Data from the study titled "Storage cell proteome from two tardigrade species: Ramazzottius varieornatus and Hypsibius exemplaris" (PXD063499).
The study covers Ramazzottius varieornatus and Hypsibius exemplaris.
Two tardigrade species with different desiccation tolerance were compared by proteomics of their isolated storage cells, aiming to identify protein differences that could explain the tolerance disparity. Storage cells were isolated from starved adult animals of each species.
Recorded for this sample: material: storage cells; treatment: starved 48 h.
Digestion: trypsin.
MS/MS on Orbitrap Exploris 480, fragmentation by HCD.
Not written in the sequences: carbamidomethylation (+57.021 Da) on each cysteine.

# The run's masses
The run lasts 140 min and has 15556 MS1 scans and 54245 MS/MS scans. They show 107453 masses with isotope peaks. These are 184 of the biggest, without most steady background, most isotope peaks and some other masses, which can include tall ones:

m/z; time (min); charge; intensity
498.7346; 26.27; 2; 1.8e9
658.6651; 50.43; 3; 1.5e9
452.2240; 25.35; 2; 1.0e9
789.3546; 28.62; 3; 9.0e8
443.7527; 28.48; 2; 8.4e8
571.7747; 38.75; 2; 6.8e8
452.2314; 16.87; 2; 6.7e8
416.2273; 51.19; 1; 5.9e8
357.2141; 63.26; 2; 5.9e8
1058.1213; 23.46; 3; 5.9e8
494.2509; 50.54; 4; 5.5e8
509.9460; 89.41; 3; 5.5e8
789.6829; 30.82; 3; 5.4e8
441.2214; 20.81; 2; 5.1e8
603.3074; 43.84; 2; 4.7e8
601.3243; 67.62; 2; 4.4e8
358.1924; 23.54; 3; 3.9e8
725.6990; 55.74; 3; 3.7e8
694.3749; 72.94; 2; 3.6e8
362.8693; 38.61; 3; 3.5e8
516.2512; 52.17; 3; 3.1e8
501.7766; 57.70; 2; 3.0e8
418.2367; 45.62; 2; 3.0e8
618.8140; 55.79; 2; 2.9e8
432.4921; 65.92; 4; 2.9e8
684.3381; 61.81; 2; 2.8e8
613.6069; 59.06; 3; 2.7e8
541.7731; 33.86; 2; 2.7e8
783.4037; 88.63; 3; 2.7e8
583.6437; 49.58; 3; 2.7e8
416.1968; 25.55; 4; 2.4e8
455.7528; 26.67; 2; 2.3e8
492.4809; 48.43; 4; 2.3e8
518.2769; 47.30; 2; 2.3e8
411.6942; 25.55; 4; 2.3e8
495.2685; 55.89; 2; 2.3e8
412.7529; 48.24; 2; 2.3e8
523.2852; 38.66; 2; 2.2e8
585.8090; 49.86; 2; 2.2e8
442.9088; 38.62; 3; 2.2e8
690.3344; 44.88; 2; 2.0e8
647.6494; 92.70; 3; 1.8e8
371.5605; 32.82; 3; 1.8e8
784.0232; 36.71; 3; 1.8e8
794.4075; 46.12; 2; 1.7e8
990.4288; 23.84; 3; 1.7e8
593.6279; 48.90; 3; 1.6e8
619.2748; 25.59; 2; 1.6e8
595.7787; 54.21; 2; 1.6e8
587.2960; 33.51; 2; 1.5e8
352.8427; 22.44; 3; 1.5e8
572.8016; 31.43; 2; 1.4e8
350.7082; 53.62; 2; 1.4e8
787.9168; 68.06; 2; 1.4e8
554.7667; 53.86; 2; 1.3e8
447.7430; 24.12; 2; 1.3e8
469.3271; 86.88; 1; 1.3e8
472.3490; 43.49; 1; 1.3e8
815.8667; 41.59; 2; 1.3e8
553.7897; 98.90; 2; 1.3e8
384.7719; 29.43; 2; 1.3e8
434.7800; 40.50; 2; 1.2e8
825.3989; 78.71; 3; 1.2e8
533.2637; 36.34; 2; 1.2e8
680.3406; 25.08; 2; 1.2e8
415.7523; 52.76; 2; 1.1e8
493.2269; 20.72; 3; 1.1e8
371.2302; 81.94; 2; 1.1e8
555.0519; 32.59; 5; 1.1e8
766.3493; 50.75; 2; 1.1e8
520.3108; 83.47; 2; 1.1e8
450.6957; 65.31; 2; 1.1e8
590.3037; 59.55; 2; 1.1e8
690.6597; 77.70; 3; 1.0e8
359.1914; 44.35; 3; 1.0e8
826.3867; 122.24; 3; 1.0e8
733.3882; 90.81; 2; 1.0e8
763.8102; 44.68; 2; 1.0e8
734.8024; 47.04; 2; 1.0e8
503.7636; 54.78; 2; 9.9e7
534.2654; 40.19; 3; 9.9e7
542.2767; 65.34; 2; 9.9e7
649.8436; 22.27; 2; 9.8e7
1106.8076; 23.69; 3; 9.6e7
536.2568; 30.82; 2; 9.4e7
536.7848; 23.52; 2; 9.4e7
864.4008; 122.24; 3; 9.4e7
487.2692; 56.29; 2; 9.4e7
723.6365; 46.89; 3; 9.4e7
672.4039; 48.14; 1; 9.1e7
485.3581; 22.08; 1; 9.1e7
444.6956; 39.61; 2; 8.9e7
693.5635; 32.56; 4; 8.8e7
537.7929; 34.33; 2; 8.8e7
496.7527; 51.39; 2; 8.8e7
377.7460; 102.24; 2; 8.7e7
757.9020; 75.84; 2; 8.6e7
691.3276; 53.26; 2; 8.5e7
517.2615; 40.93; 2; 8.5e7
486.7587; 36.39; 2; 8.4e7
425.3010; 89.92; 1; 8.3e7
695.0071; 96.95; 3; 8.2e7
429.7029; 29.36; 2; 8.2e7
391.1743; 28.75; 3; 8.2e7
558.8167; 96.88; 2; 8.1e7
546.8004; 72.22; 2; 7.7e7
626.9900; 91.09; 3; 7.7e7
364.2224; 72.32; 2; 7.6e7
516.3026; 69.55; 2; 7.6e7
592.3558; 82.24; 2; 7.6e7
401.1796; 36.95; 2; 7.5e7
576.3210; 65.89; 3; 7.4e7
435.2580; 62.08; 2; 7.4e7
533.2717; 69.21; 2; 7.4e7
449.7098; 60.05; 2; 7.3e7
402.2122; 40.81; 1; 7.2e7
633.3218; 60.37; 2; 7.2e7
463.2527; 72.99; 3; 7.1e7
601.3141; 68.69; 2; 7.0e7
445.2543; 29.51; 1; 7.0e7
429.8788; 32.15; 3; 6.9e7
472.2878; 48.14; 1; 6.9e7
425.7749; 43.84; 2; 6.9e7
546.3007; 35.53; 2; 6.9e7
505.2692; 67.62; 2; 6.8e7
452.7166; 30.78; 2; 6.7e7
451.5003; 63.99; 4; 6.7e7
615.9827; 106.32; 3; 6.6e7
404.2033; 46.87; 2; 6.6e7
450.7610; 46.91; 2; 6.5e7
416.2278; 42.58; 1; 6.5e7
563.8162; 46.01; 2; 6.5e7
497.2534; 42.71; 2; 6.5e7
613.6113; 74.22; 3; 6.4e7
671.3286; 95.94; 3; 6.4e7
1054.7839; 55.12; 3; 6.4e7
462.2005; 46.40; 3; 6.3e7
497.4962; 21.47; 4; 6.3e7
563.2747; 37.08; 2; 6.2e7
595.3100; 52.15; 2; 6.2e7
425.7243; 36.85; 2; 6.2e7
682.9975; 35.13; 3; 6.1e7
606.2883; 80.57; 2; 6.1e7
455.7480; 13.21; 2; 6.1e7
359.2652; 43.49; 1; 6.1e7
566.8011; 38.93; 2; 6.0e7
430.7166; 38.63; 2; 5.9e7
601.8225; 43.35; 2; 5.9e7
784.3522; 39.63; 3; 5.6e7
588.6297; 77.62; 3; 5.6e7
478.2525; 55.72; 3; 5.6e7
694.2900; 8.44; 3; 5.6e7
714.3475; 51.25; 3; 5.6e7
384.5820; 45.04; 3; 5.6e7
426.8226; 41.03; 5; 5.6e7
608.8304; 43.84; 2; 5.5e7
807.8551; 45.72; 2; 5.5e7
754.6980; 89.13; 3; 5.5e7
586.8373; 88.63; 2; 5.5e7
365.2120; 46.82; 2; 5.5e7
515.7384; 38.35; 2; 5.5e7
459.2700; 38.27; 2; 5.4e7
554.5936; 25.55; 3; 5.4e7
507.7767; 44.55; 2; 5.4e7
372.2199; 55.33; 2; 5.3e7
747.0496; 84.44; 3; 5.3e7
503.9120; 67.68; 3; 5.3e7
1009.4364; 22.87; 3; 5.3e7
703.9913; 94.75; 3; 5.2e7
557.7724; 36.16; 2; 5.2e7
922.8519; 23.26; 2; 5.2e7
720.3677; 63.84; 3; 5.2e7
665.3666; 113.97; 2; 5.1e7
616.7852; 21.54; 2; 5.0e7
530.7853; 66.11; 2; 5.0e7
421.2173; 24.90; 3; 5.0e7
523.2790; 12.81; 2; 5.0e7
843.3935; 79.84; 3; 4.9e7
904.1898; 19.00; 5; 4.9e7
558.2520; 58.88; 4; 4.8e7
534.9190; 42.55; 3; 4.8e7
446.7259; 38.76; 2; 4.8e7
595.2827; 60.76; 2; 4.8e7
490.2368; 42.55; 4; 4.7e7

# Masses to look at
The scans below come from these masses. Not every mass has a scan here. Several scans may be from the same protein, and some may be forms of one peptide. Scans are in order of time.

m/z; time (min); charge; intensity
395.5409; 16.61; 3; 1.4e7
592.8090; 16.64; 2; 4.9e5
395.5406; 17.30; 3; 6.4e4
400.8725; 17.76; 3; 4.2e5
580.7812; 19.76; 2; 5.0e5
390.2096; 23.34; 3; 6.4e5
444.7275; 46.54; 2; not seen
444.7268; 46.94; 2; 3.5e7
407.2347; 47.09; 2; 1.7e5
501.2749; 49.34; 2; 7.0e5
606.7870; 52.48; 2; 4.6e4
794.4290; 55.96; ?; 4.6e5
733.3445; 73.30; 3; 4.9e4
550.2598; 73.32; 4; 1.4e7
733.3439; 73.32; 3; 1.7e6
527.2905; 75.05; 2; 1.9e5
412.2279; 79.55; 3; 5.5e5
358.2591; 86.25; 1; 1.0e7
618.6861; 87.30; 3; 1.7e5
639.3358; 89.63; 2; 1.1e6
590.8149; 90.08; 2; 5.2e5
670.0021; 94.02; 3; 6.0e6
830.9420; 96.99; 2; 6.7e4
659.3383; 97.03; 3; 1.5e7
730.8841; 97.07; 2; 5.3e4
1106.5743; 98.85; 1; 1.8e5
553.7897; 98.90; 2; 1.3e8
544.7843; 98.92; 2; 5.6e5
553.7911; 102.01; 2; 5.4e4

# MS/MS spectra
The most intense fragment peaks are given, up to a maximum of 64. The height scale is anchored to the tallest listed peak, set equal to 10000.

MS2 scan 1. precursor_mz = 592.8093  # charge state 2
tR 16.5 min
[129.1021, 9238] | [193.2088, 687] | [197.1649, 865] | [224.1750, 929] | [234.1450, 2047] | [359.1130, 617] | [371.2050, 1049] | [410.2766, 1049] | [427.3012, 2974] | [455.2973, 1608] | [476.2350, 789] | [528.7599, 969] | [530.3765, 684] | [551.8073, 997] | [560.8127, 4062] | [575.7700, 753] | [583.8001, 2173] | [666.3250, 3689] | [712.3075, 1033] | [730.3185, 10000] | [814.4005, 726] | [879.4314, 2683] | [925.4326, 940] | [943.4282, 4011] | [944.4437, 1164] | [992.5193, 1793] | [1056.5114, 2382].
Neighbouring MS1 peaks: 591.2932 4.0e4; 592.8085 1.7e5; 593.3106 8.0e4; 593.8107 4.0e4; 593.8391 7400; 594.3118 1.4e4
Possible peptides: {"KLNVPM[Oxidation]DHSK": "99%"}
Peak labels:
234.1450,y2 +SK
371.2050,y3 +H
730.3185,y6 +PM[Oxidation]D
943.4282,y8 +NV
1056.5114,y9 +L
528.7599,y9++
455.2973,b4
476.2350,b8++
129.1021,y1-H2O
712.3075,y6-H2O
879.4314,y8-CH4SO
992.5193,y9-CH4SO
224.1750,b2-H2O
427.3012,a4
583.8001,precursor-H2O++

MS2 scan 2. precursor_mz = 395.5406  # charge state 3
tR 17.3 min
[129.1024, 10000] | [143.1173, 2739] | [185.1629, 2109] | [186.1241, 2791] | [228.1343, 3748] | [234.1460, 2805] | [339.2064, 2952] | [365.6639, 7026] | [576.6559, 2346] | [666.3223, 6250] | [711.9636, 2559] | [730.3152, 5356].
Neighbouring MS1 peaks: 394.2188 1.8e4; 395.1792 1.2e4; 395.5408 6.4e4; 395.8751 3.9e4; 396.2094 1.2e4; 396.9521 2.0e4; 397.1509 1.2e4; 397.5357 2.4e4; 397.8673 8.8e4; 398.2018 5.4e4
Possible peptides: {"KLNVPM[Oxidation]DHSK": "60%"}
Peak labels:
234.1460,y2 +SK
730.3152,y6
365.6639,y6++
129.1024,y1-H2O
666.3223,y6-CH4SO
339.2064,b3-NH3

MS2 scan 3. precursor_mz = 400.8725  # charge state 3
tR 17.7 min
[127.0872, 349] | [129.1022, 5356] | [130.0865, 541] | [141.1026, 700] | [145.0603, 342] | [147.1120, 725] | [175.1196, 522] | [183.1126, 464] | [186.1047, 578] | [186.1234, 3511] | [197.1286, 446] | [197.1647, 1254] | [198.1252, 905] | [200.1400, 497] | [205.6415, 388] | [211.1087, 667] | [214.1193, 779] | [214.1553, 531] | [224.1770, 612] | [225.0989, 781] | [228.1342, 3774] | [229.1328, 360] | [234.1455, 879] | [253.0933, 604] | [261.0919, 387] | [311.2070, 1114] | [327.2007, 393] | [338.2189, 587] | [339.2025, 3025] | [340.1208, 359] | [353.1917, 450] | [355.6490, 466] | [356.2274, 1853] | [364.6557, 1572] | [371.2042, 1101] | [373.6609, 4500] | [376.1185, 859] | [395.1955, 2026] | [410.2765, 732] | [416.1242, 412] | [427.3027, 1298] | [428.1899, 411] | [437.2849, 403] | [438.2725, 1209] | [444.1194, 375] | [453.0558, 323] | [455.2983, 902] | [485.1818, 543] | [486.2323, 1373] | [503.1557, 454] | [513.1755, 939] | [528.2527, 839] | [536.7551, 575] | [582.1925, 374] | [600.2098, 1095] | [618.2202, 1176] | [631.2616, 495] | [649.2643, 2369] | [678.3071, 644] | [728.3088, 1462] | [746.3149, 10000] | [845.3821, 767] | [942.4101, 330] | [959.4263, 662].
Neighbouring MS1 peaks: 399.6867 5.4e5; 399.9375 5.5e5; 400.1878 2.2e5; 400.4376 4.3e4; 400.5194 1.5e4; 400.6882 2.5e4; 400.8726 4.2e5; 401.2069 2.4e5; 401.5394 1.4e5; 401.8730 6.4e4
Compared with scan 1, this peptide measures about 15.99 Da heavier. Recurring here: scan 1's b4, y2 and y3. Moved by the same mass, divided by the ion's charge: that scan's y6 to 746.3149, y8 to 959.4263, y9++ to 536.7551.
Possible peptides: {"KLNVPM[Dioxidation]DHSK": "90%"}
Peak labels:
147.1120,y1 +K
234.1455,y2 +S
371.2042,y3 +H
186.1047,y3++
486.2323,y4 +D
649.2643,y5 +M[Dioxidation]
746.3149,y6 +P
373.6609,y6++
845.3821,y7 +V
959.4263,y8 +N
536.7551,y9++ +L
356.2274,b3 +KLN
455.2983,b4 +V
129.1022,y1-H2O
130.0865,y1-NH3
353.1917,y3-H2O
728.3088,y6-H2O
364.6557,y6-H2O++
224.1770,b2-H2O
338.2189,b3-H2O
339.2025,b3-NH3
437.2849,b4-H2O
438.2725,b4-NH3
427.3027,a4
395.1955,precursor-NH3+++
186.1234,internal NV-CO
197.1286,internal VP
200.1400,internal LN-CO
214.1193,internal NV
225.0989,internal HS
228.1342,internal LN
253.0933,internal DH
261.0919,internal PM[Dioxidation]
327.2007,internal LNV
376.1185,internal PM[Dioxidation]D
416.1242,internal M[Dioxidation]DH
503.1557,internal M[Dioxidation]DHS
513.1755,internal PM[Dioxidation]DH
600.2098,internal PM[Dioxidation]DHS

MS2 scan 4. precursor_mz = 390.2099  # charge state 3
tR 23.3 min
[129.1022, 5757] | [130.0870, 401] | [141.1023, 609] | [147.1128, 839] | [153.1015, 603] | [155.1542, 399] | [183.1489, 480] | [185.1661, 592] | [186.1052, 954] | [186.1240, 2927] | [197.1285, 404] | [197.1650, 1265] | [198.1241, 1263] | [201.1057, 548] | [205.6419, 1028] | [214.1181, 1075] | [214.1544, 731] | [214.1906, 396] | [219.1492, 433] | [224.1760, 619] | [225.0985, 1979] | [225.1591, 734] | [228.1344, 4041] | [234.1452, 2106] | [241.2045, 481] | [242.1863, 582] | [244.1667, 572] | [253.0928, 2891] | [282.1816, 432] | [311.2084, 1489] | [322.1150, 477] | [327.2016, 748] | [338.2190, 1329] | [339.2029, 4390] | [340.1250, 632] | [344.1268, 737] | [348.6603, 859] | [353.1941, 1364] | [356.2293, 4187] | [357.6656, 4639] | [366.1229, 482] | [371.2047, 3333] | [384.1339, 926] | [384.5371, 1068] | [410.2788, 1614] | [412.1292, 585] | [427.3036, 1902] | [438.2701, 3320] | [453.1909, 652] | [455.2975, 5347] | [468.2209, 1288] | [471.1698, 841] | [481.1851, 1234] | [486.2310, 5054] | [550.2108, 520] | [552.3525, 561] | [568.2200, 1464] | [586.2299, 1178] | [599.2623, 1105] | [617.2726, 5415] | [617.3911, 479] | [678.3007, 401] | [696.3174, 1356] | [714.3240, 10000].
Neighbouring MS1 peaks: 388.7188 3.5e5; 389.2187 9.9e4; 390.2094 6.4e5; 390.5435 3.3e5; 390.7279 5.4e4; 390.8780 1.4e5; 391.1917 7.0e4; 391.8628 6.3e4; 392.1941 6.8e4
Compared with scan 1, the neutral mass is about 16.00 Da lighter. The peaks in common include that scan's b4, y2 and y3. Shifted by that mass: that scan's y6 to 714.3240.
Possible peptides: {"KLNVPMDHSK": "99%"}
Peak labels:
147.1128,y1 +K
234.1452,y2 +S
371.2047,y3 +H
186.1052,y3++
486.2310,y4 +D
617.2726,y5 +M
714.3240,y6 +P
357.6656,y6++
242.1863,b2 +KL
356.2293,b3 +N
455.2975,b4 +V
552.3525,b5 +P
129.1022,y1-H2O
130.0870,y1-NH3
353.1941,y3-H2O
468.2209,y4-H2O
599.2623,y5-H2O
696.3174,y6-H2O
348.6603,y6-H2O++
224.1760,b2-H2O
225.1591,b2-NH3
338.2190,b3-H2O
339.2029,b3-NH3
438.2701,b4-NH3
219.1492,b4-H2O++
214.1906,a2
427.3036,a4
384.5371,precursor-NH3+++
186.1240,internal NV-CO
197.1285,internal VP
214.1181,internal NV
225.0985,internal HS
228.1344,internal LN
253.0928,internal DH
322.1150,internal DHS-H2O
327.2016,internal LNV
340.1250,internal DHS
344.1268,internal PMD
384.1339,internal MDH
481.1851,internal PMDH
568.2200,internal PMDHS

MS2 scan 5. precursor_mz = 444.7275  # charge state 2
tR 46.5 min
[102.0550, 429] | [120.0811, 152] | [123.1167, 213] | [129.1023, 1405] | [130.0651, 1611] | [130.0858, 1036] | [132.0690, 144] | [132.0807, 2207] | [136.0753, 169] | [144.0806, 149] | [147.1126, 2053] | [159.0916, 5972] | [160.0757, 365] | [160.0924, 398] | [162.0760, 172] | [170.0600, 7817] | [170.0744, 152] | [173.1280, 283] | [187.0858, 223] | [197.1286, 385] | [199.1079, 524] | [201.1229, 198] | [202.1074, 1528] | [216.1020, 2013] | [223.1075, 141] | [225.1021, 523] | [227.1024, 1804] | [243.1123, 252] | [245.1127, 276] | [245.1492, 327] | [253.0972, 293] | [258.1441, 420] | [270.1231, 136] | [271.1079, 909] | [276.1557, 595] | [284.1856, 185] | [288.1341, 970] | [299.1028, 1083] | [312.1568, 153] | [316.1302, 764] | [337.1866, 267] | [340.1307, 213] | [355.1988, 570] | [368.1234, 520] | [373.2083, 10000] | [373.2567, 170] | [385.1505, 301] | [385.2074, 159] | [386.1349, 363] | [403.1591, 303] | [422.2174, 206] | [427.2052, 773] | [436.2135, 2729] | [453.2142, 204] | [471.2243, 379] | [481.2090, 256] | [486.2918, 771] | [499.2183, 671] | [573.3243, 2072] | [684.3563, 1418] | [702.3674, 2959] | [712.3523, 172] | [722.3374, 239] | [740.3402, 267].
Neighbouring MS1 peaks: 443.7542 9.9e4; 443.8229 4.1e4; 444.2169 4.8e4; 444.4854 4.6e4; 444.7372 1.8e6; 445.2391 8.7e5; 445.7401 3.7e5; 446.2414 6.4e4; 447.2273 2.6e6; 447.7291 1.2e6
Possible peptides: {"WESIPEK": "99%"}
Peak labels:
147.1126,y1 +K
276.1557,y2 +E
373.2083,y3 +P
486.2918,y4 +I
573.3243,y5 +S
702.3674,y6 +E
316.1302,b2 +WE
403.1591,b3 +S
129.1023,y1-H2O
130.0858,y1-NH3
258.1441,y2-H2O
355.1988,y3-H2O
684.3563,y6-H2O
385.1505,b3-H2O
288.1341,a2
436.2135,precursor-NH3++
173.1280,internal SI-CO
199.1079,internal PE-CO
201.1229,internal SI
227.1024,internal PE
102.0550,imm(E)
159.0916,imm(W)

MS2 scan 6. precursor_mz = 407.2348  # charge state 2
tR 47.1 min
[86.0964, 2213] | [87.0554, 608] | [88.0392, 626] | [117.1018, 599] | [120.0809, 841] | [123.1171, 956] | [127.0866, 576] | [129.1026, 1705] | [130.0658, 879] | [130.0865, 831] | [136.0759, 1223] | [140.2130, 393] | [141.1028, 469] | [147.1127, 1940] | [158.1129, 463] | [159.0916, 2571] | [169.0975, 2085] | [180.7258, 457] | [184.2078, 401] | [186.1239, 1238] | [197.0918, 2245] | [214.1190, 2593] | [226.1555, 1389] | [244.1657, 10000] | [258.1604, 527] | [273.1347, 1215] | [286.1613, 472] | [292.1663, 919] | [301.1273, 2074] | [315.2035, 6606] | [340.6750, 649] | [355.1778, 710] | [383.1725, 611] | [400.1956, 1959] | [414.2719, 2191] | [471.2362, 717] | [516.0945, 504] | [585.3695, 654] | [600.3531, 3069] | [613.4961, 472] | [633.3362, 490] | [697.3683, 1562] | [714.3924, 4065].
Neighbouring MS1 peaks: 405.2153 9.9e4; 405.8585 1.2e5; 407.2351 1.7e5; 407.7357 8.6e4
Possible peptides: {"VNWVAPK": "99%"}
Peak labels:
147.1127,y1 +K
244.1657,y2 +P
315.2035,y3 +A
414.2719,y4 +V
600.3531,y5 +W
714.3924,y6 +N
214.1190,b2 +VN
400.1956,b3 +W
129.1026,y1-H2O
130.0865,y1-NH3
226.1555,y2-H2O
292.1663,y5-NH3++
697.3683,y6-NH3
197.0918,b2-NH3
383.1725,b3-NH3
186.1239,a2
141.1028,internal AP-CO
169.0975,internal AP
273.1347,internal NW-CO
301.1273,internal NW
471.2362,internal NWVA
87.0554,imm(N)
159.0916,imm(W)

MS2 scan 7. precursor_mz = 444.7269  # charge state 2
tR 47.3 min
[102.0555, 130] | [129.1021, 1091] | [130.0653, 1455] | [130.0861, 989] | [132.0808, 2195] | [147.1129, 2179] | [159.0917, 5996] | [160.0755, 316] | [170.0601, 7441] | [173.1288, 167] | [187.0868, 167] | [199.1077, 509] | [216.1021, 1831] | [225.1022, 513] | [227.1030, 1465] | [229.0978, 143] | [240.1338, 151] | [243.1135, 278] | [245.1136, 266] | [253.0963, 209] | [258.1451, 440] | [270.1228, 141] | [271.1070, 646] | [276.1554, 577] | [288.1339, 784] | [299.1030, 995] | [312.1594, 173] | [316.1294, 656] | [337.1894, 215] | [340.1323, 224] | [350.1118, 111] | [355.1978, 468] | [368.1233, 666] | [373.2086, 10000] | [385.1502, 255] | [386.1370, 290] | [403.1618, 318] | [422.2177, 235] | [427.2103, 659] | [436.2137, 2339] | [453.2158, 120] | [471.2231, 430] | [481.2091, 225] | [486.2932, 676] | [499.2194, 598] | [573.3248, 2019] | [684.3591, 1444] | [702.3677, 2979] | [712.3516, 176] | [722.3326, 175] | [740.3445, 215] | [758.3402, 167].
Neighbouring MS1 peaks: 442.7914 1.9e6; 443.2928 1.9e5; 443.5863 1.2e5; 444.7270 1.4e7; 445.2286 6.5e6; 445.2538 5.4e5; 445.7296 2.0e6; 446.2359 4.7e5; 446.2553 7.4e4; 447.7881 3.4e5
Same precursor as scan 5. The peaks in common include that scan's b2, b3, y1, y2, y3, y4, y5 and y6.
Possible peptides: {"WESIPEK": "99%"}
Peak labels:
147.1129,y1 +K
276.1554,y2 +E
373.2086,y3 +P
486.2932,y4 +I
573.3248,y5 +S
702.3677,y6 +E
316.1294,b2 +WE
403.1618,b3 +S
129.1021,y1-H2O
130.0861,y1-NH3
258.1451,y2-H2O
355.1978,y3-H2O
684.3591,y6-H2O
385.1502,b3-H2O
288.1339,a2
436.2137,precursor-NH3++
199.1077,internal PE-CO
227.1030,internal PE
102.0555,imm(E)
159.0917,imm(W)

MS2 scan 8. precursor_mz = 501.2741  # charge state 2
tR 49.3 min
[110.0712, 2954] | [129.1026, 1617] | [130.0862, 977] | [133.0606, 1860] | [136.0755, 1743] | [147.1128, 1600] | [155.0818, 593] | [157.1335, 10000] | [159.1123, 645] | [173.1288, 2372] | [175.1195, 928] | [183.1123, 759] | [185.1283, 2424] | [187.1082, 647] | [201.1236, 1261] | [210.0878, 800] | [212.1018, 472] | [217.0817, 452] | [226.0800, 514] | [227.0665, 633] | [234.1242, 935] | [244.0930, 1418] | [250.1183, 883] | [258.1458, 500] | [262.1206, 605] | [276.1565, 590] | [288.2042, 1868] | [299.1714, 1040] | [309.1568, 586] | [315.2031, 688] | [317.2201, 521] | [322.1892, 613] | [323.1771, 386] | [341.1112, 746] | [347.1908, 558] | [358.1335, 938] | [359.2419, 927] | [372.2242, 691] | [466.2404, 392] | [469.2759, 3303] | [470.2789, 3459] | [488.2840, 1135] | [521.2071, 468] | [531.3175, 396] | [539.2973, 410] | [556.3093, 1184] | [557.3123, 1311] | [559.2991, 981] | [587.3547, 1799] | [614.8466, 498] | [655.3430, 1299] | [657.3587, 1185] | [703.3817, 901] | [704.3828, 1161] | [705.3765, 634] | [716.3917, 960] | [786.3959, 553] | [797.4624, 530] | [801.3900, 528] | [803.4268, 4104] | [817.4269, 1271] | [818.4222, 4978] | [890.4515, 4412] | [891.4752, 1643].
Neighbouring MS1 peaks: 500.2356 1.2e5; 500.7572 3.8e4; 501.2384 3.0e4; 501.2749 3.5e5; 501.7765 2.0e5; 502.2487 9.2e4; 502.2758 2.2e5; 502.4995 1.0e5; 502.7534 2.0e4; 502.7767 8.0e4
Possible peptides: {"AINFSPGPAK": "99%"}
Peak labels:
147.1128,y1 +K
315.2031,y3 +PA
372.2242,y4 +G
469.2759,y5 +P
556.3093,y6 +S
703.3817,y7 +F
817.4269,y8 +N
185.1283,b2 +AI
299.1714,b3 +N
129.1026,y1-H2O
130.0862,y1-NH3
201.1236,y2-NH3
157.1335,a2

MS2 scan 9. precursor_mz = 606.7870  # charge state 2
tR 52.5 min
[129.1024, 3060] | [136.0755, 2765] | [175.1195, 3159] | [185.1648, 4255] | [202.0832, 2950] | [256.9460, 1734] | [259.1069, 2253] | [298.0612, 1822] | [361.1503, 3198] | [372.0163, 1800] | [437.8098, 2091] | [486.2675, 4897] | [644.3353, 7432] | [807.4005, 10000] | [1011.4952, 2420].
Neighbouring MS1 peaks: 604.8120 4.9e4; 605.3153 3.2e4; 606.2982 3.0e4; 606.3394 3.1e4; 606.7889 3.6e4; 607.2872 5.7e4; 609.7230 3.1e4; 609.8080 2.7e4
Possible peptides: {"SNGFYSAPVDR": "99%"}
Peak labels:
175.1195,y1 +R
486.2675,y4 +PVD
644.3353,y6 +SA
807.4005,y7 +Y
1011.4952,y9 +GF
202.0832,b2 +SN
259.1069,b3 +G
136.0755,imm(Y)

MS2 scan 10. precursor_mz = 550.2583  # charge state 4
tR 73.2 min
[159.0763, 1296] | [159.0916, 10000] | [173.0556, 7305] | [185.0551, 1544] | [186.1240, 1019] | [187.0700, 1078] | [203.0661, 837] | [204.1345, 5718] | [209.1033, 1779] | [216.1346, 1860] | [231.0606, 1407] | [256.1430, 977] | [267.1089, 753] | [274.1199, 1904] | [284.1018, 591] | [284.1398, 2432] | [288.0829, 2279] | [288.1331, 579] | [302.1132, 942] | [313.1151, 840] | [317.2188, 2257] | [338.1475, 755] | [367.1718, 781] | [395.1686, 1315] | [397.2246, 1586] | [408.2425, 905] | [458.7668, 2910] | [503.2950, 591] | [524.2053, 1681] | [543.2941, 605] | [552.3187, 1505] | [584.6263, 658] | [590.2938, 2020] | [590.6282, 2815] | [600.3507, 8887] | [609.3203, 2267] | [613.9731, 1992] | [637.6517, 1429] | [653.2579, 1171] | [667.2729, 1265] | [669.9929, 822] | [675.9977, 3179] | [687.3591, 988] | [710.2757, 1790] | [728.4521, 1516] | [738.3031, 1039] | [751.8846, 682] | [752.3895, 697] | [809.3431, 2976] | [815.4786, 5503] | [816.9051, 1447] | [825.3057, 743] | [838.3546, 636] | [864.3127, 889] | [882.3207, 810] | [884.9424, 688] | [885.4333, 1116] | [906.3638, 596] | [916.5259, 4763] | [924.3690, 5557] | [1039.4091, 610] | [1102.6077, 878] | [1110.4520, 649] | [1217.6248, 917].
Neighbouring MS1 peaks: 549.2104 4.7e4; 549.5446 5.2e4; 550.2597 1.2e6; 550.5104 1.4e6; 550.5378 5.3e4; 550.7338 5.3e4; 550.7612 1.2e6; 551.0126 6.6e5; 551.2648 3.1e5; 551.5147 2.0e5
Possible peptides: {"GDDAAHEEGVDWTSKPWLGK": "99%"}
Peak labels:
204.1345,y2 +GK
317.2188,y3 +L
503.2950,y4 +W
600.3507,y5 +P
728.4521,y6 +K
815.4786,y7 +S
408.2425,y7++
916.5259,y8 +T
458.7668,y8++
1102.6077,y9 +W
1217.6248,y10 +D
609.3203,y10++
687.3591,y12++ +GV
751.8846,y13++ +E
884.9424,y15++ +HE
590.2938,y15+++
613.9731,y16+++ +A
637.6517,y17+++ +A
675.9977,y18+++ +D
173.0556,b2 +GD
288.0829,b3 +D
825.3057,b8
882.3207,b9 +G
186.1240,y2-H2O
543.2941,y9-NH3++
864.3127,b9-H2O
159.0763,internal DA-CO
187.0700,internal DA
203.0661,internal DD-CO
209.1033,internal AH
216.1346,internal SK
231.0606,internal DD
256.1430,internal PW-CO
267.1089,internal HE
274.1199,internal DW-CO
284.1398,internal PW
288.1331,internal WT
302.1132,internal DW
338.1475,internal AHE
395.1686,internal DAAH
397.2246,internal PWL
159.0916,imm(W)
590.6282,y15+++ isotope
752.3895,y13++ isotope

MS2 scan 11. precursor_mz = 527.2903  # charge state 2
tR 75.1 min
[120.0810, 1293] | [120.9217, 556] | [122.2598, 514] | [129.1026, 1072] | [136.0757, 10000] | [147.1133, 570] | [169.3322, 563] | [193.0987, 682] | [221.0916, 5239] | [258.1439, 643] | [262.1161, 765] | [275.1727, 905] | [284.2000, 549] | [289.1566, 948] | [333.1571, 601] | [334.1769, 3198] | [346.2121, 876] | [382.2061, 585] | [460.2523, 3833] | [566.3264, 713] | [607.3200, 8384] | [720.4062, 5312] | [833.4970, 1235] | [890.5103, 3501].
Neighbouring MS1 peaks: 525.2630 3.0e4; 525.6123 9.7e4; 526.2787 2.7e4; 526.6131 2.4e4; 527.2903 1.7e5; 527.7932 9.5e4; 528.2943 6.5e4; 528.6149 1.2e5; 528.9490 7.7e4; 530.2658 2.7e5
Possible peptides: {"YGLLFGGAQK": "99%"}
Peak labels:
147.1133,y1 +K
275.1727,y2 +Q
346.2121,y3 +A
460.2523,y5 +GG
607.3200,y6 +F
720.4062,y7 +L
833.4970,y8 +L
890.5103,y9 +G
221.0916,b2 +YG
334.1769,b3 +L
129.1026,y1-H2O
258.1439,y2-NH3
193.0987,a2
284.2000,internal GLL
333.1571,internal FGGA
120.0810,imm(F)
136.0757,imm(Y)

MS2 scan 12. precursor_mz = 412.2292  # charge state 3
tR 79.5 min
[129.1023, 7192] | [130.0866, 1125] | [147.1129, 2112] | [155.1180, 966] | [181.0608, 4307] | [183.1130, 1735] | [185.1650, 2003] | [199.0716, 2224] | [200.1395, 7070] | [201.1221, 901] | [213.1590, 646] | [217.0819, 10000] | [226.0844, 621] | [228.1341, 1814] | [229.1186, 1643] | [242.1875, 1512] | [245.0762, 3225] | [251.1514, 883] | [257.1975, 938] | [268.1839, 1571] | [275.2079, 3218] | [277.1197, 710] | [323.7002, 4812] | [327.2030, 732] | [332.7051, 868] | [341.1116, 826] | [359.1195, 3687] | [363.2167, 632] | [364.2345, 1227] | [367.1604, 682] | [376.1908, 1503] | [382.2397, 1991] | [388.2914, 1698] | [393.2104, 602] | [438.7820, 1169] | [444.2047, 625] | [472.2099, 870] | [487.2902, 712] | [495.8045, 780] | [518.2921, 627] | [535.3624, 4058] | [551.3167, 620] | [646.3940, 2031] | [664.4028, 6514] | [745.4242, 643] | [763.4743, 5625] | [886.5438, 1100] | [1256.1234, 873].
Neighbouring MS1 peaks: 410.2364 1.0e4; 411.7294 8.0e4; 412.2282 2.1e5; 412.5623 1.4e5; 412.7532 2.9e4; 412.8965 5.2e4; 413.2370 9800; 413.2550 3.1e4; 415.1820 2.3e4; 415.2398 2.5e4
Possible peptides: {"DENLVEFLKK": "99%"}
Peak labels:
147.1129,y1 +K
275.2079,y2 +K
388.2914,y3 +L
535.3624,y4 +F
268.1839,y4++
664.4028,y5 +E
332.7051,y5++
763.4743,y6 +V
382.2397,y6++
438.7820,y7++ +L
495.8045,y8++ +N
245.0762,b2 +DE
359.1195,b3 +N
129.1023,y1-H2O
130.0866,y1-NH3
257.1975,y2-H2O
646.3940,y5-H2O
323.7002,y5-H2O++
487.2902,y8-NH3++
551.3167,y9-H2O++
341.1116,b3-H2O
217.0819,a2
185.1650,internal LV-CO
200.1395,internal NL-CO
201.1221,internal VE-CO
213.1590,internal LV
228.1341,internal NL
229.1186,internal VE
242.1875,internal LK
277.1197,internal EF
327.2030,internal NLV

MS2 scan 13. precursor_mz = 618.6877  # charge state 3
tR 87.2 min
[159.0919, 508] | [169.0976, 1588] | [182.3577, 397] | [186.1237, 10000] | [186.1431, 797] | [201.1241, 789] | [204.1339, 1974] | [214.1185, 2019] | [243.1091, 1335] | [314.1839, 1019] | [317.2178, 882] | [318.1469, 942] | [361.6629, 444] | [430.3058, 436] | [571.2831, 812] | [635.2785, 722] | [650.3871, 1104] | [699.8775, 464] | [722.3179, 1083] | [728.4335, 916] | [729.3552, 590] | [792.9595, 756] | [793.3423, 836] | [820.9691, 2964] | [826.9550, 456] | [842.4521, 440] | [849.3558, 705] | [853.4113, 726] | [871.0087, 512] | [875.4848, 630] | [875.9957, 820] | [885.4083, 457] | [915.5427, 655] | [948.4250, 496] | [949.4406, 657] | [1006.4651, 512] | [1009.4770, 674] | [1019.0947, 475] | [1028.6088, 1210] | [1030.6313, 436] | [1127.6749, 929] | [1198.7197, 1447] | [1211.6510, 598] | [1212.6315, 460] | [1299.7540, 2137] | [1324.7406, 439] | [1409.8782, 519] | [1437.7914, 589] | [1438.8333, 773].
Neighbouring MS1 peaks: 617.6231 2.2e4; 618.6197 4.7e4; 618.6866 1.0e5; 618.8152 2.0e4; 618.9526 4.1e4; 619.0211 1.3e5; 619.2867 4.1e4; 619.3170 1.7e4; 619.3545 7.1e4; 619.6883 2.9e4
Possible peptides: {"NVGGAGVTAVIVRDDLLGK": "99%"}
Peak labels:
204.1339,y2 +GK
317.2178,y3 +L
430.3058,y4 +L
915.5427,y8
1028.6088,y9 +I
1127.6749,y10 +V
1198.7197,y11 +A
1299.7540,y12 +T
650.3871,y12++
728.4335,y14++ +GV
820.9691,y17++ +GGA
214.1185,b2 +NV
1438.8333,y14-NH3
186.1237,a2
201.1241,internal VT
243.1091,internal GGAG

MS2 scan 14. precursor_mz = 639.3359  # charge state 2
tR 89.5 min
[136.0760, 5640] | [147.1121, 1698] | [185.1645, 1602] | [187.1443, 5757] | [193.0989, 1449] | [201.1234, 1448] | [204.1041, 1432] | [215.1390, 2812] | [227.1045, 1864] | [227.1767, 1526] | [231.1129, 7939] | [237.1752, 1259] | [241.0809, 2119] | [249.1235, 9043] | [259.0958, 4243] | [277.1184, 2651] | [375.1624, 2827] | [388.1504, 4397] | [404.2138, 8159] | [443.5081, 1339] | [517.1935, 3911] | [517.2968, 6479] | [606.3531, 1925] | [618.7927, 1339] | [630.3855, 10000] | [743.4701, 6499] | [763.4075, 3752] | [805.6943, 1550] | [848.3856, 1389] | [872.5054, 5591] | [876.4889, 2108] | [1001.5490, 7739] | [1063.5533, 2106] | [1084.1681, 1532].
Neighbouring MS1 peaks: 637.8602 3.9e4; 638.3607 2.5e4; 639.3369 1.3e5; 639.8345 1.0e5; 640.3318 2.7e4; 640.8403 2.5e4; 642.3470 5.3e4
Possible peptides: {"EFEEIILGAEK": "99%"}
Peak labels:
147.1121,y1 +K
404.2138,y4 +GAE
517.2968,y5 +L
630.3855,y6 +I
743.4701,y7 +I
872.5054,y8 +E
1001.5490,y9 +E
277.1184,b2 +EF
388.1504,b3-H2O
517.1935,b4-H2O
249.1235,a2
227.1767,internal II

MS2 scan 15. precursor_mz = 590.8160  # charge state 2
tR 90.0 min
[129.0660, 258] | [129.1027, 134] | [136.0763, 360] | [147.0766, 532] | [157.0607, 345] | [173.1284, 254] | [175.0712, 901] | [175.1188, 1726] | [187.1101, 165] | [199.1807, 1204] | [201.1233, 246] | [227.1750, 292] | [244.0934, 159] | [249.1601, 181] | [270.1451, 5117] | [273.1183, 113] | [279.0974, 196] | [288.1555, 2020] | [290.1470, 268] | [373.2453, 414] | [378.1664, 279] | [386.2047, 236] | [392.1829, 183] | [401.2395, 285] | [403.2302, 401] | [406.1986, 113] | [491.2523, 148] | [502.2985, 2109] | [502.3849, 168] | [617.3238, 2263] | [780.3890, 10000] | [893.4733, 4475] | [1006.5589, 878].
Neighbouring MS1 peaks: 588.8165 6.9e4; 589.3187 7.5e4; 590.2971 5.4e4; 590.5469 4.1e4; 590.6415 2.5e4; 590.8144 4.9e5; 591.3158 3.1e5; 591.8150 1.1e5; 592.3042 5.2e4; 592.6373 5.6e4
Possible peptides: {"SSLIYDVIDR": "99%"}
Peak labels:
175.1188,y1 +R
290.1470,y2 +D
403.2302,y3 +I
502.2985,y4 +V
617.3238,y5 +D
780.3890,y6 +Y
893.4733,y7 +I
1006.5589,y8 +L
175.0712,b2 +SS
288.1555,b3 +L
401.2395,b4 +I
273.1183,y2-NH3
386.2047,y3-NH3
157.0607,b2-H2O
270.1451,b3-H2O
147.0766,a2
373.2453,a4
173.1284,internal SL-CO
199.1807,internal LI-CO
201.1233,internal SL
227.1750,internal LI
279.0974,internal YD
378.1664,internal YDV
392.1829,internal IYD
491.2523,internal IYDV
136.0763,imm(Y)

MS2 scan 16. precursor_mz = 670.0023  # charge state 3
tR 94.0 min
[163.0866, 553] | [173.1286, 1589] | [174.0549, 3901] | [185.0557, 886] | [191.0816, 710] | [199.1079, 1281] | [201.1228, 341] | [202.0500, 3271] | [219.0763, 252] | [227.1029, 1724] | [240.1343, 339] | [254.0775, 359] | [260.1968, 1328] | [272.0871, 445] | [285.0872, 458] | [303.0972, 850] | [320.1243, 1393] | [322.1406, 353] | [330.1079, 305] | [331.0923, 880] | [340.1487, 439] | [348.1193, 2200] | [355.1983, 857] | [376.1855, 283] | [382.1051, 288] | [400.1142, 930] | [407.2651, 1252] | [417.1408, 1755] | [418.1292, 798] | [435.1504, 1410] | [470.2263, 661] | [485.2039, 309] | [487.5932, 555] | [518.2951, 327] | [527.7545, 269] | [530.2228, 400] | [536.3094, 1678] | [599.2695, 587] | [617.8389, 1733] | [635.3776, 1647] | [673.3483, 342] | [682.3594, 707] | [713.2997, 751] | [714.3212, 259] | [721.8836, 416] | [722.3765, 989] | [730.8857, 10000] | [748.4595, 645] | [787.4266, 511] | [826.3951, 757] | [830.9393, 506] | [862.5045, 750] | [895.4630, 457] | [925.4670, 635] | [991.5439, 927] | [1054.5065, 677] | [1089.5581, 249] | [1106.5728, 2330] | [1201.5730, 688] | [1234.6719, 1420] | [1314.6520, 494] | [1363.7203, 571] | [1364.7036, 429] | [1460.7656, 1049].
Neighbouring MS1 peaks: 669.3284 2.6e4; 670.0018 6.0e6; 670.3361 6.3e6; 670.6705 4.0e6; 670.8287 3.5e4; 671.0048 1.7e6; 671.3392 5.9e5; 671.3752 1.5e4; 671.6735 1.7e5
Possible peptides: {"W[Dioxidation]ESIPEKDENLVEFLK": "90%"}
Peak labels:
260.1968,y2 +LK
407.2651,y3 +F
536.3094,y4 +E
635.3776,y5 +V
748.4595,y6 +L
862.5045,y7 +N
991.5439,y8 +E
1106.5728,y9 +D
1234.6719,y10 +K
617.8389,y10++
1363.7203,y11 +E
682.3594,y11++
1460.7656,y12 +P
730.8857,y12++
787.4266,y13++ +I
830.9393,y14++ +S
895.4630,y15++ +E
348.1193,b2 +W[Dioxidation]E
435.1504,b3 +S
518.2951,y4-H2O
673.3483,y11-H2O++
721.8836,y12-H2O++
722.3765,y12-NH3++
330.1079,b2-H2O
417.1408,b3-H2O
530.2228,b4-H2O
191.0816,a1
320.1243,a2
173.1286,internal SI-CO
199.1079,internal PE-CO
201.1228,internal SI
227.1029,internal PE
355.1983,internal PEK
376.1855,internal VEF
470.2263,internal PEKD
599.2695,internal PEKDE

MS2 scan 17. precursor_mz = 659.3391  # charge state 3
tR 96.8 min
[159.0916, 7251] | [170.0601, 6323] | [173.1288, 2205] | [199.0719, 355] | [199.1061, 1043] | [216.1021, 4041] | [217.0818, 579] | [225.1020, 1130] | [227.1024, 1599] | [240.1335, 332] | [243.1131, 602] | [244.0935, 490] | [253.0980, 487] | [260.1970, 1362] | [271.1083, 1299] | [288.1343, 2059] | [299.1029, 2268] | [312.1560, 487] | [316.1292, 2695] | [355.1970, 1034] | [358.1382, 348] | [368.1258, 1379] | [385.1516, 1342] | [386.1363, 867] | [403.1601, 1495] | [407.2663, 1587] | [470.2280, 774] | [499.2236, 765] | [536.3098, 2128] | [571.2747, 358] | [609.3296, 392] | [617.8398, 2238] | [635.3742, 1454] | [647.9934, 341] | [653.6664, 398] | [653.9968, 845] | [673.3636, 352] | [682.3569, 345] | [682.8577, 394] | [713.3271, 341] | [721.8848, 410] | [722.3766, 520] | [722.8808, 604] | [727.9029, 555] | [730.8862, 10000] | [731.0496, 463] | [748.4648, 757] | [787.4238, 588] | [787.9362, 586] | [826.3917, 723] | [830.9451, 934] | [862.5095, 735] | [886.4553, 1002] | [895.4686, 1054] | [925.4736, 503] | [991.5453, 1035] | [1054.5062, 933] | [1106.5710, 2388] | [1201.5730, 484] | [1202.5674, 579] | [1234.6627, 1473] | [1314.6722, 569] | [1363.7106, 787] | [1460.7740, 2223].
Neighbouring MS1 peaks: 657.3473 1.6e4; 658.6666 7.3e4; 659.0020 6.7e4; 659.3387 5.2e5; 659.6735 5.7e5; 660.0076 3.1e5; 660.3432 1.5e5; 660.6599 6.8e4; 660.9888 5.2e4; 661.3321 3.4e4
Compared with scan 16, the neutral mass is about 31.99 Da lighter. Recurring here: that scan's y10++, y11, y11++, y12, y12++, y13++, y14++ and y15++. Shifted by that mass: that scan's b2 to 316.1292, b3 to 403.1601.
Possible peptides: {"WESIPEKDENLVEFLK": "99%"}
Peak labels:
260.1970,y2 +LK
407.2663,y3 +F
536.3098,y4 +E
635.3742,y5 +V
748.4648,y6 +L
862.5095,y7 +N
991.5453,y8 +E
1106.5710,y9 +D
1234.6627,y10 +K
617.8398,y10++
1363.7106,y11 +E
682.3569,y11++
1460.7740,y12 +P
730.8862,y12++
787.4238,y13++ +I
830.9451,y14++ +S
895.4686,y15++ +E
316.1292,b2 +WE
403.1601,b3 +S
609.3296,y10-NH3++
673.3636,y11-H2O++
721.8848,y12-H2O++
722.3766,y12-NH3++
886.4553,y15-H2O++
385.1516,b3-H2O
288.1343,a2
653.6664,precursor-NH3+++
199.0719,internal ES-H2O
199.1061,internal PE-CO
217.0818,internal ES
227.1024,internal PE
244.0935,internal EN
355.1970,internal PEK
470.2280,internal PEKD
159.0916,imm(W)
653.9968,precursor-NH3+++ isotope
682.8577,y11++ isotope
722.8808,y12-NH3++ isotope

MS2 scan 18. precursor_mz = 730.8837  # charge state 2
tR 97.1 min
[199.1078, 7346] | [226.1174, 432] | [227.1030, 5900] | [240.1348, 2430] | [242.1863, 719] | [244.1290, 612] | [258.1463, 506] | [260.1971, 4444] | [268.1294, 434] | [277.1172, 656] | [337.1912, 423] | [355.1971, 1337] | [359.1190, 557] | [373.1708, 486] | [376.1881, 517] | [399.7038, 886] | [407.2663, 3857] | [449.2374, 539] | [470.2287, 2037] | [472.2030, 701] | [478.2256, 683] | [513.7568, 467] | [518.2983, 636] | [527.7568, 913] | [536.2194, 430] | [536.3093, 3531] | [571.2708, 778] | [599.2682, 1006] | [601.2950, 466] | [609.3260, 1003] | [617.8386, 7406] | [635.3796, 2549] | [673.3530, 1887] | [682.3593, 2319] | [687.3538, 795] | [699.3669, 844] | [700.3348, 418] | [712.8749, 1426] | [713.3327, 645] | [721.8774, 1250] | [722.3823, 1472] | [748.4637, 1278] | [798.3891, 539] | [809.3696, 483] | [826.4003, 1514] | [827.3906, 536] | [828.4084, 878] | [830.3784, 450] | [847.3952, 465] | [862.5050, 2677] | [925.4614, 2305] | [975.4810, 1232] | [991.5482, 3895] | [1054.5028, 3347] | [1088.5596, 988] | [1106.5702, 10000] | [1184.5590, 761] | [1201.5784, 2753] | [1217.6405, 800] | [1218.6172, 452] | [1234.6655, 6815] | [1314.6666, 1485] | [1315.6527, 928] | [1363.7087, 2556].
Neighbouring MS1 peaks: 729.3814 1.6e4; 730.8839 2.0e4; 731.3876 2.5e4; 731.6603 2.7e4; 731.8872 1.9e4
Against scan 17, the neutral mass is about 515.24 Da lighter. Shared peaks include that scan's y6, y7, y8, y9, y10, y10++, y11 and y11++.
Possible peptides: {"PEKDENLVEFLK": "99%"}
Peak labels:
260.1971,y2 +LK
407.2663,y3 +F
536.3093,y4 +E
635.3796,y5 +V
748.4637,y6 +L
862.5050,y7 +N
991.5482,y8 +E
1106.5702,y9 +D
1234.6655,y10 +K
617.8386,y10++
1363.7087,y11 +E
682.3593,y11++
227.1030,b2 +PE
355.1971,b3 +K
470.2287,b4 +D
599.2682,b5 +E
826.4003,b7 +NL
925.4614,b8 +V
1054.5028,b9 +E
527.7568,b9++
1201.5784,b10 +F
601.2950,b10++
1314.6666,b11 +L
242.1863,y2-H2O
518.2983,y4-H2O
1088.5596,y9-H2O
1217.6405,y10-NH3
609.3260,y10-NH3++
673.3530,y11-H2O++
337.1912,b3-H2O
809.3696,b7-NH3
1184.5590,b10-NH3
199.1078,a2
571.2708,a5
721.8774,precursor-H2O++
722.3823,precursor-NH3++
240.1348,internal EK-H2O
244.1290,internal KD
258.1463,internal EK
277.1172,internal EF
359.1190,internal DEN
373.1708,internal EKD
376.1881,internal VEF
472.2030,internal DENL

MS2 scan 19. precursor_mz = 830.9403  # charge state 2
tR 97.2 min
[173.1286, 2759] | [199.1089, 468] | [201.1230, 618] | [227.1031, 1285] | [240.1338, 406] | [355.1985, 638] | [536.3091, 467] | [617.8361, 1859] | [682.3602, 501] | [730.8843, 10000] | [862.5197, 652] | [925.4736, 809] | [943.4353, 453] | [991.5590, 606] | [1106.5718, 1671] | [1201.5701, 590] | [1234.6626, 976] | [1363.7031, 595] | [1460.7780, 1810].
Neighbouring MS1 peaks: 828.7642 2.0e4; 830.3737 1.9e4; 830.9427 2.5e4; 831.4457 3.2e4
Compared with scan 18, the neutral mass is about 200.11 Da heavier. Shared peaks include scan 18's y4, y7, y8, y9, y10, y10++, y11 and y11++.
Possible peptides: {"SIPEKDENLVEFLK": "99%"}
Peak labels:
536.3091,y4
862.5197,y7 +NLV
991.5590,y8 +E
1106.5718,y9 +D
1234.6626,y10 +K
617.8361,y10++
1363.7031,y11 +E
682.3602,y11++
1460.7780,y12 +P
730.8843,y12++
201.1230,b2 +SI
173.1286,a2
199.1089,internal PE-CO
227.1031,internal PE
355.1985,internal PEK

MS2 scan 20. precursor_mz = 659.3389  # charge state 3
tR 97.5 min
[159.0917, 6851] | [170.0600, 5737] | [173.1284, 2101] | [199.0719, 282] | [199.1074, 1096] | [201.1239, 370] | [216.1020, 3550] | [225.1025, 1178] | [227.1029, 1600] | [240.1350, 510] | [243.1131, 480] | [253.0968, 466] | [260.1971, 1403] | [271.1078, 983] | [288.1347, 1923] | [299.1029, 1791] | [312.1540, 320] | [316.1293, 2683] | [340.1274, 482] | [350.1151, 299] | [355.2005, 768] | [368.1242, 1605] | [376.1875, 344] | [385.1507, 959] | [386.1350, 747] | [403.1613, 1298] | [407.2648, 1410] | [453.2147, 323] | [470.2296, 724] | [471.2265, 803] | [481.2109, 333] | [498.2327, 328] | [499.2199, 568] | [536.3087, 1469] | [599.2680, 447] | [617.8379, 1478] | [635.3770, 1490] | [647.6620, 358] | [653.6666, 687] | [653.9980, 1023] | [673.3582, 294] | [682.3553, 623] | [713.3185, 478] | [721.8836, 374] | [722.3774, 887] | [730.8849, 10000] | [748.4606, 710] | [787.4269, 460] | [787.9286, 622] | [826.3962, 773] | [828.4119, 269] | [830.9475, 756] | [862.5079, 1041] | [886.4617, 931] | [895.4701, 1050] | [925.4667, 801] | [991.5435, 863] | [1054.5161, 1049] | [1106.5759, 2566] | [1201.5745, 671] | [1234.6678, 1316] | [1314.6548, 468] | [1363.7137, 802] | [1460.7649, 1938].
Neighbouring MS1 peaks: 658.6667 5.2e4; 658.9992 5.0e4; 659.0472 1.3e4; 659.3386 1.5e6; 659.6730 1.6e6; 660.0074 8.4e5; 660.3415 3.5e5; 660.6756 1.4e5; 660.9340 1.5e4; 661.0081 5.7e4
The same precursor as scan 17. Recurring here: scan 17's y10++, y11, y11++, y12, y12++, y13++, y14++ and y15++.
Possible peptides: {"WESIPEKDENLVEFLK": "99%"}
Peak labels:
260.1971,y2 +LK
407.2648,y3 +F
536.3087,y4 +E
635.3770,y5 +V
748.4606,y6 +L
862.5079,y7 +N
991.5435,y8 +E
1106.5759,y9 +D
1234.6678,y10 +K
617.8379,y10++
1363.7137,y11 +E
682.3553,y11++
1460.7649,y12 +P
730.8849,y12++
787.4269,y13++ +I
830.9475,y14++ +S
895.4701,y15++ +E
316.1293,b2 +WE
403.1613,b3 +S
673.3582,y11-H2O++
721.8836,y12-H2O++
722.3774,y12-NH3++
886.4617,y15-H2O++
385.1507,b3-H2O
498.2327,b4-H2O
288.1347,a2
653.6666,precursor-NH3+++
173.1284,internal SI-CO
199.1074,internal PE-CO
201.1239,internal SI
227.1029,internal PE
355.2005,internal PEK
376.1875,internal VEF
599.2680,internal PEKDE
159.0917,imm(W)
653.9980,precursor-NH3+++ isotope
787.9286,y13++ isotope

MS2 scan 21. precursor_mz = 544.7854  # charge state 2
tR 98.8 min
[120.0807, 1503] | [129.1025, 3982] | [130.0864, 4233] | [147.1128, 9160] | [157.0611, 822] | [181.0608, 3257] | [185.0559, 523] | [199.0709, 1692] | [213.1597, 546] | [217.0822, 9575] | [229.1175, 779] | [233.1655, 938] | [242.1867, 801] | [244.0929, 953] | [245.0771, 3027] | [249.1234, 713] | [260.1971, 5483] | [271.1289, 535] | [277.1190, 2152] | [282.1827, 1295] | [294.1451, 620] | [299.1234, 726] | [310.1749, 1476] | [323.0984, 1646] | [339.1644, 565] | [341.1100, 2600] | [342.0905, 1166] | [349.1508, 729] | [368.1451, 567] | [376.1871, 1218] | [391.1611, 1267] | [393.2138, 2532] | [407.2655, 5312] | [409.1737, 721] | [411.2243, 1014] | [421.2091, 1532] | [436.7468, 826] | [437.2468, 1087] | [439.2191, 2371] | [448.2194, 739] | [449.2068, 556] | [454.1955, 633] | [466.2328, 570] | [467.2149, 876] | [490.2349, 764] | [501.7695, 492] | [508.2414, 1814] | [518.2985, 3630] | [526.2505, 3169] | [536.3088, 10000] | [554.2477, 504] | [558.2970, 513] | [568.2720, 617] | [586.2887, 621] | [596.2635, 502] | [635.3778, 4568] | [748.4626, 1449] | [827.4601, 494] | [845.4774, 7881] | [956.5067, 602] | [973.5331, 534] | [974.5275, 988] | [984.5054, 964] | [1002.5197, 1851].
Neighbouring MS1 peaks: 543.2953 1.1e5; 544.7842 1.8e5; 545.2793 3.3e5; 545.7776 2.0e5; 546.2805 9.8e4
Possible peptides: {"DE[Dehydrated]NLVEFLK": "30%", "D[Dehydrated]ENLVEFLK": "20%"}
Too few site-determining ions to place the modification firmly.
Peak labels for the leading candidate:
147.1128,y1 +K
260.1971,y2 +L
407.2655,y3 +F
536.3088,y4 +E
635.3778,y5 +V
748.4626,y6 +L
973.5331,y8 +E[Dehydrated]N
341.1100,b3 +DE[Dehydrated]N
454.1955,b4 +L
129.1025,y1-H2O
130.0864,y1-NH3
242.1867,y2-H2O
518.2985,y4-H2O
845.4774,y7-NH3
956.5067,y8-NH3
323.0984,b3-H2O
199.0709,a2
213.1597,internal LV
229.1175,internal VE
249.1234,internal EF-CO
277.1190,internal EF
339.1644,internal E[Dehydrated]NL
376.1871,internal VEF
120.0807,imm(F)

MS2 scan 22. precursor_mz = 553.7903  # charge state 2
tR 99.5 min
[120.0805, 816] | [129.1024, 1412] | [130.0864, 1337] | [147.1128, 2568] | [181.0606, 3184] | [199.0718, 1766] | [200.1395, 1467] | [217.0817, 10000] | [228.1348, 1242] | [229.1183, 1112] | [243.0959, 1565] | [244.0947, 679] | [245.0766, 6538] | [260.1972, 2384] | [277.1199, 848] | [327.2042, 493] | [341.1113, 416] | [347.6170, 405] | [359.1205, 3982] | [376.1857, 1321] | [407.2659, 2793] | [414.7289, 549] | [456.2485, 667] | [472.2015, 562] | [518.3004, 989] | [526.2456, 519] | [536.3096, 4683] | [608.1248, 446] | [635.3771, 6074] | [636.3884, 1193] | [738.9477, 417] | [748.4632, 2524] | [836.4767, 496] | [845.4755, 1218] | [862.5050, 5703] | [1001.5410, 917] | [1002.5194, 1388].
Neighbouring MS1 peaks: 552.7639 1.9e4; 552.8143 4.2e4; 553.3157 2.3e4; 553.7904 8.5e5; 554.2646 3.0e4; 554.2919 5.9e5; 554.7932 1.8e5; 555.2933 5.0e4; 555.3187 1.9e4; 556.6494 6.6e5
Relative to scan 12, the neutral mass is about 128.10 Da lighter. The peaks in common include that scan's b2, b3 and y1. Moved by the same mass: that scan's y3 to 260.1972 (y2 here), y4 to 407.2659 (y3 here), y5 to 536.3096 (y4 here), y6 to 635.3771 (y5 here).
Possible peptides: {"DENLVEFLK": "99%"}
Peak labels:
147.1128,y1 +K
260.1972,y2 +L
407.2659,y3 +F
536.3096,y4 +E
635.3771,y5 +V
748.4632,y6 +L
862.5050,y7 +N
245.0766,b2 +DE
359.1205,b3 +N
472.2015,b4 +L
129.1024,y1-H2O
130.0864,y1-NH3
518.3004,y4-H2O
845.4755,y7-NH3
341.1113,b3-H2O
217.0817,a2
200.1395,internal NL-CO
228.1348,internal NL
229.1183,internal VE
244.0947,internal EN
277.1199,internal EF
327.2042,internal NLV
376.1857,internal VEF
456.2485,internal ENLV
120.0805,imm(F)

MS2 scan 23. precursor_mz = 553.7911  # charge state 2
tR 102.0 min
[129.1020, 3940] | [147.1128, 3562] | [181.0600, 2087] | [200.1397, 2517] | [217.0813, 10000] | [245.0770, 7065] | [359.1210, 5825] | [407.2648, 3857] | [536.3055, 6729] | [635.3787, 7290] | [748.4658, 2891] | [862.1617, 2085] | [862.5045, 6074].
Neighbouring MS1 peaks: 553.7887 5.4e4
The same precursor as scan 22, but 3 min later. Recurring here: that scan's b2, b3, y1, y3, y4, y5, y6 and y7.
Possible peptides: {"DENLVEFLK": "99%"}
Peak labels:
147.1128,y1 +K
407.2648,y3 +FL
536.3055,y4 +E
635.3787,y5 +V
748.4658,y6 +L
862.5045,y7 +N
245.0770,b2 +DE
359.1210,b3 +N
129.1020,y1-H2O
217.0813,a2

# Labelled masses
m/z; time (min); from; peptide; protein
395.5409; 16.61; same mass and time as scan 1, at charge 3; KLNVPM[Oxidation]DHSK; SAHS8 (A0A1D1UJQ1)
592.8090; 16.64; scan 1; KLNVPM[Oxidation]DHSK; SAHS8 (A0A1D1UJQ1)
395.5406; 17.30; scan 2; KLNVPM[Oxidation]DHSK (uncertain); SAHS8 (A0A1D1UJQ1), if the peptide is right
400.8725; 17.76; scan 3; KLNVPM[Dioxidation]DHSK; SAHS8 (A0A1D1UJQ1)
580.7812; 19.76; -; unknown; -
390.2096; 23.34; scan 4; KLNVPMDHSK; SAHS8 (A0A1D1UJQ1)
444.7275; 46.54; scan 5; WESIPEK; SAHS8 (A0A1D1UJQ1)
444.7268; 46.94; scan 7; WESIPEK; SAHS8 (A0A1D1UJQ1)
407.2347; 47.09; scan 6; VNWVAPK; Phosphoserine aminotransferase (A0A1D1UTL1)
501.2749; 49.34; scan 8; AINFSPGPAK; Phosphoserine aminotransferase (A0A1D1UTL1)
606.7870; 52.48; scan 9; SNGFYSAPVDR; Phosphoserine aminotransferase (A0A1D1UTL1)
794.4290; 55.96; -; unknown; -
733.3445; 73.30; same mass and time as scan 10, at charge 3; GDDAAHEEGVDWTSKPWLGK; SAHS8 (A0A1D1UJQ1)
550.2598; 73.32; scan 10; GDDAAHEEGVDWTSKPWLGK; SAHS8 (A0A1D1UJQ1)
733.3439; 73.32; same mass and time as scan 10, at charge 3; GDDAAHEEGVDWTSKPWLGK; SAHS8 (A0A1D1UJQ1)
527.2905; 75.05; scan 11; YGLLFGGAQK; Phosphoserine aminotransferase (A0A1D1UTL1)
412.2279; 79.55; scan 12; DENLVEFLKK; SAHS8 (A0A1D1UJQ1)
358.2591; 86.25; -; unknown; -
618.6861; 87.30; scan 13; NVGGAGVTAVIVRDDLLGK; Phosphoserine aminotransferase (A0A1D1UTL1)
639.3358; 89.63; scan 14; EFEEIILGAEK; Phosphoserine aminotransferase (A0A1D1UTL1)
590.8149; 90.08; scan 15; SSLIYDVIDR; Phosphoserine aminotransferase (A0A1D1UTL1)
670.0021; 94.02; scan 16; W[Dioxidation]ESIPEKDENLVEFLK; SAHS8 (A0A1D1UJQ1)
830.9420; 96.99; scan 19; SIPEKDENLVEFLK; SAHS8 (A0A1D1UJQ1)
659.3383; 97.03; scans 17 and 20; WESIPEKDENLVEFLK; SAHS8 (A0A1D1UJQ1)
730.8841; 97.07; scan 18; PEKDENLVEFLK; SAHS8 (A0A1D1UJQ1)
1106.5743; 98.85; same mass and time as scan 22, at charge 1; DENLVEFLK; SAHS8 (A0A1D1UJQ1)
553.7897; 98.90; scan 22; DENLVEFLK; SAHS8 (A0A1D1UJQ1)
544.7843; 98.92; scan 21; DE[Dehydrated]NLVEFLK (only a guess); SAHS8 (A0A1D1UJQ1), if the peptide is right
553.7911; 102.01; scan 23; DENLVEFLK; SAHS8 (A0A1D1UJQ1)

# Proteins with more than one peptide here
- Scans 1, 3, 4, 5, 7, 10, 12, 16, 17, 18, 19, 20, 22 and 23: 8 peptides of SAHS8 (RvY_02430-1, A0A1D1UJQ1). These scans cover residues 19-64 of its 173 residues. Scans 2 and 21 may belong here too.
- Scans 6, 8, 9, 11, 13, 14 and 15: 7 peptides of Phosphoserine aminotransferase (RvY_02228-1, A0A1D1UTL1). These scans cover residues 23-32, 64-74, 134-140, 205-233 and 289-309 of its 388 residues.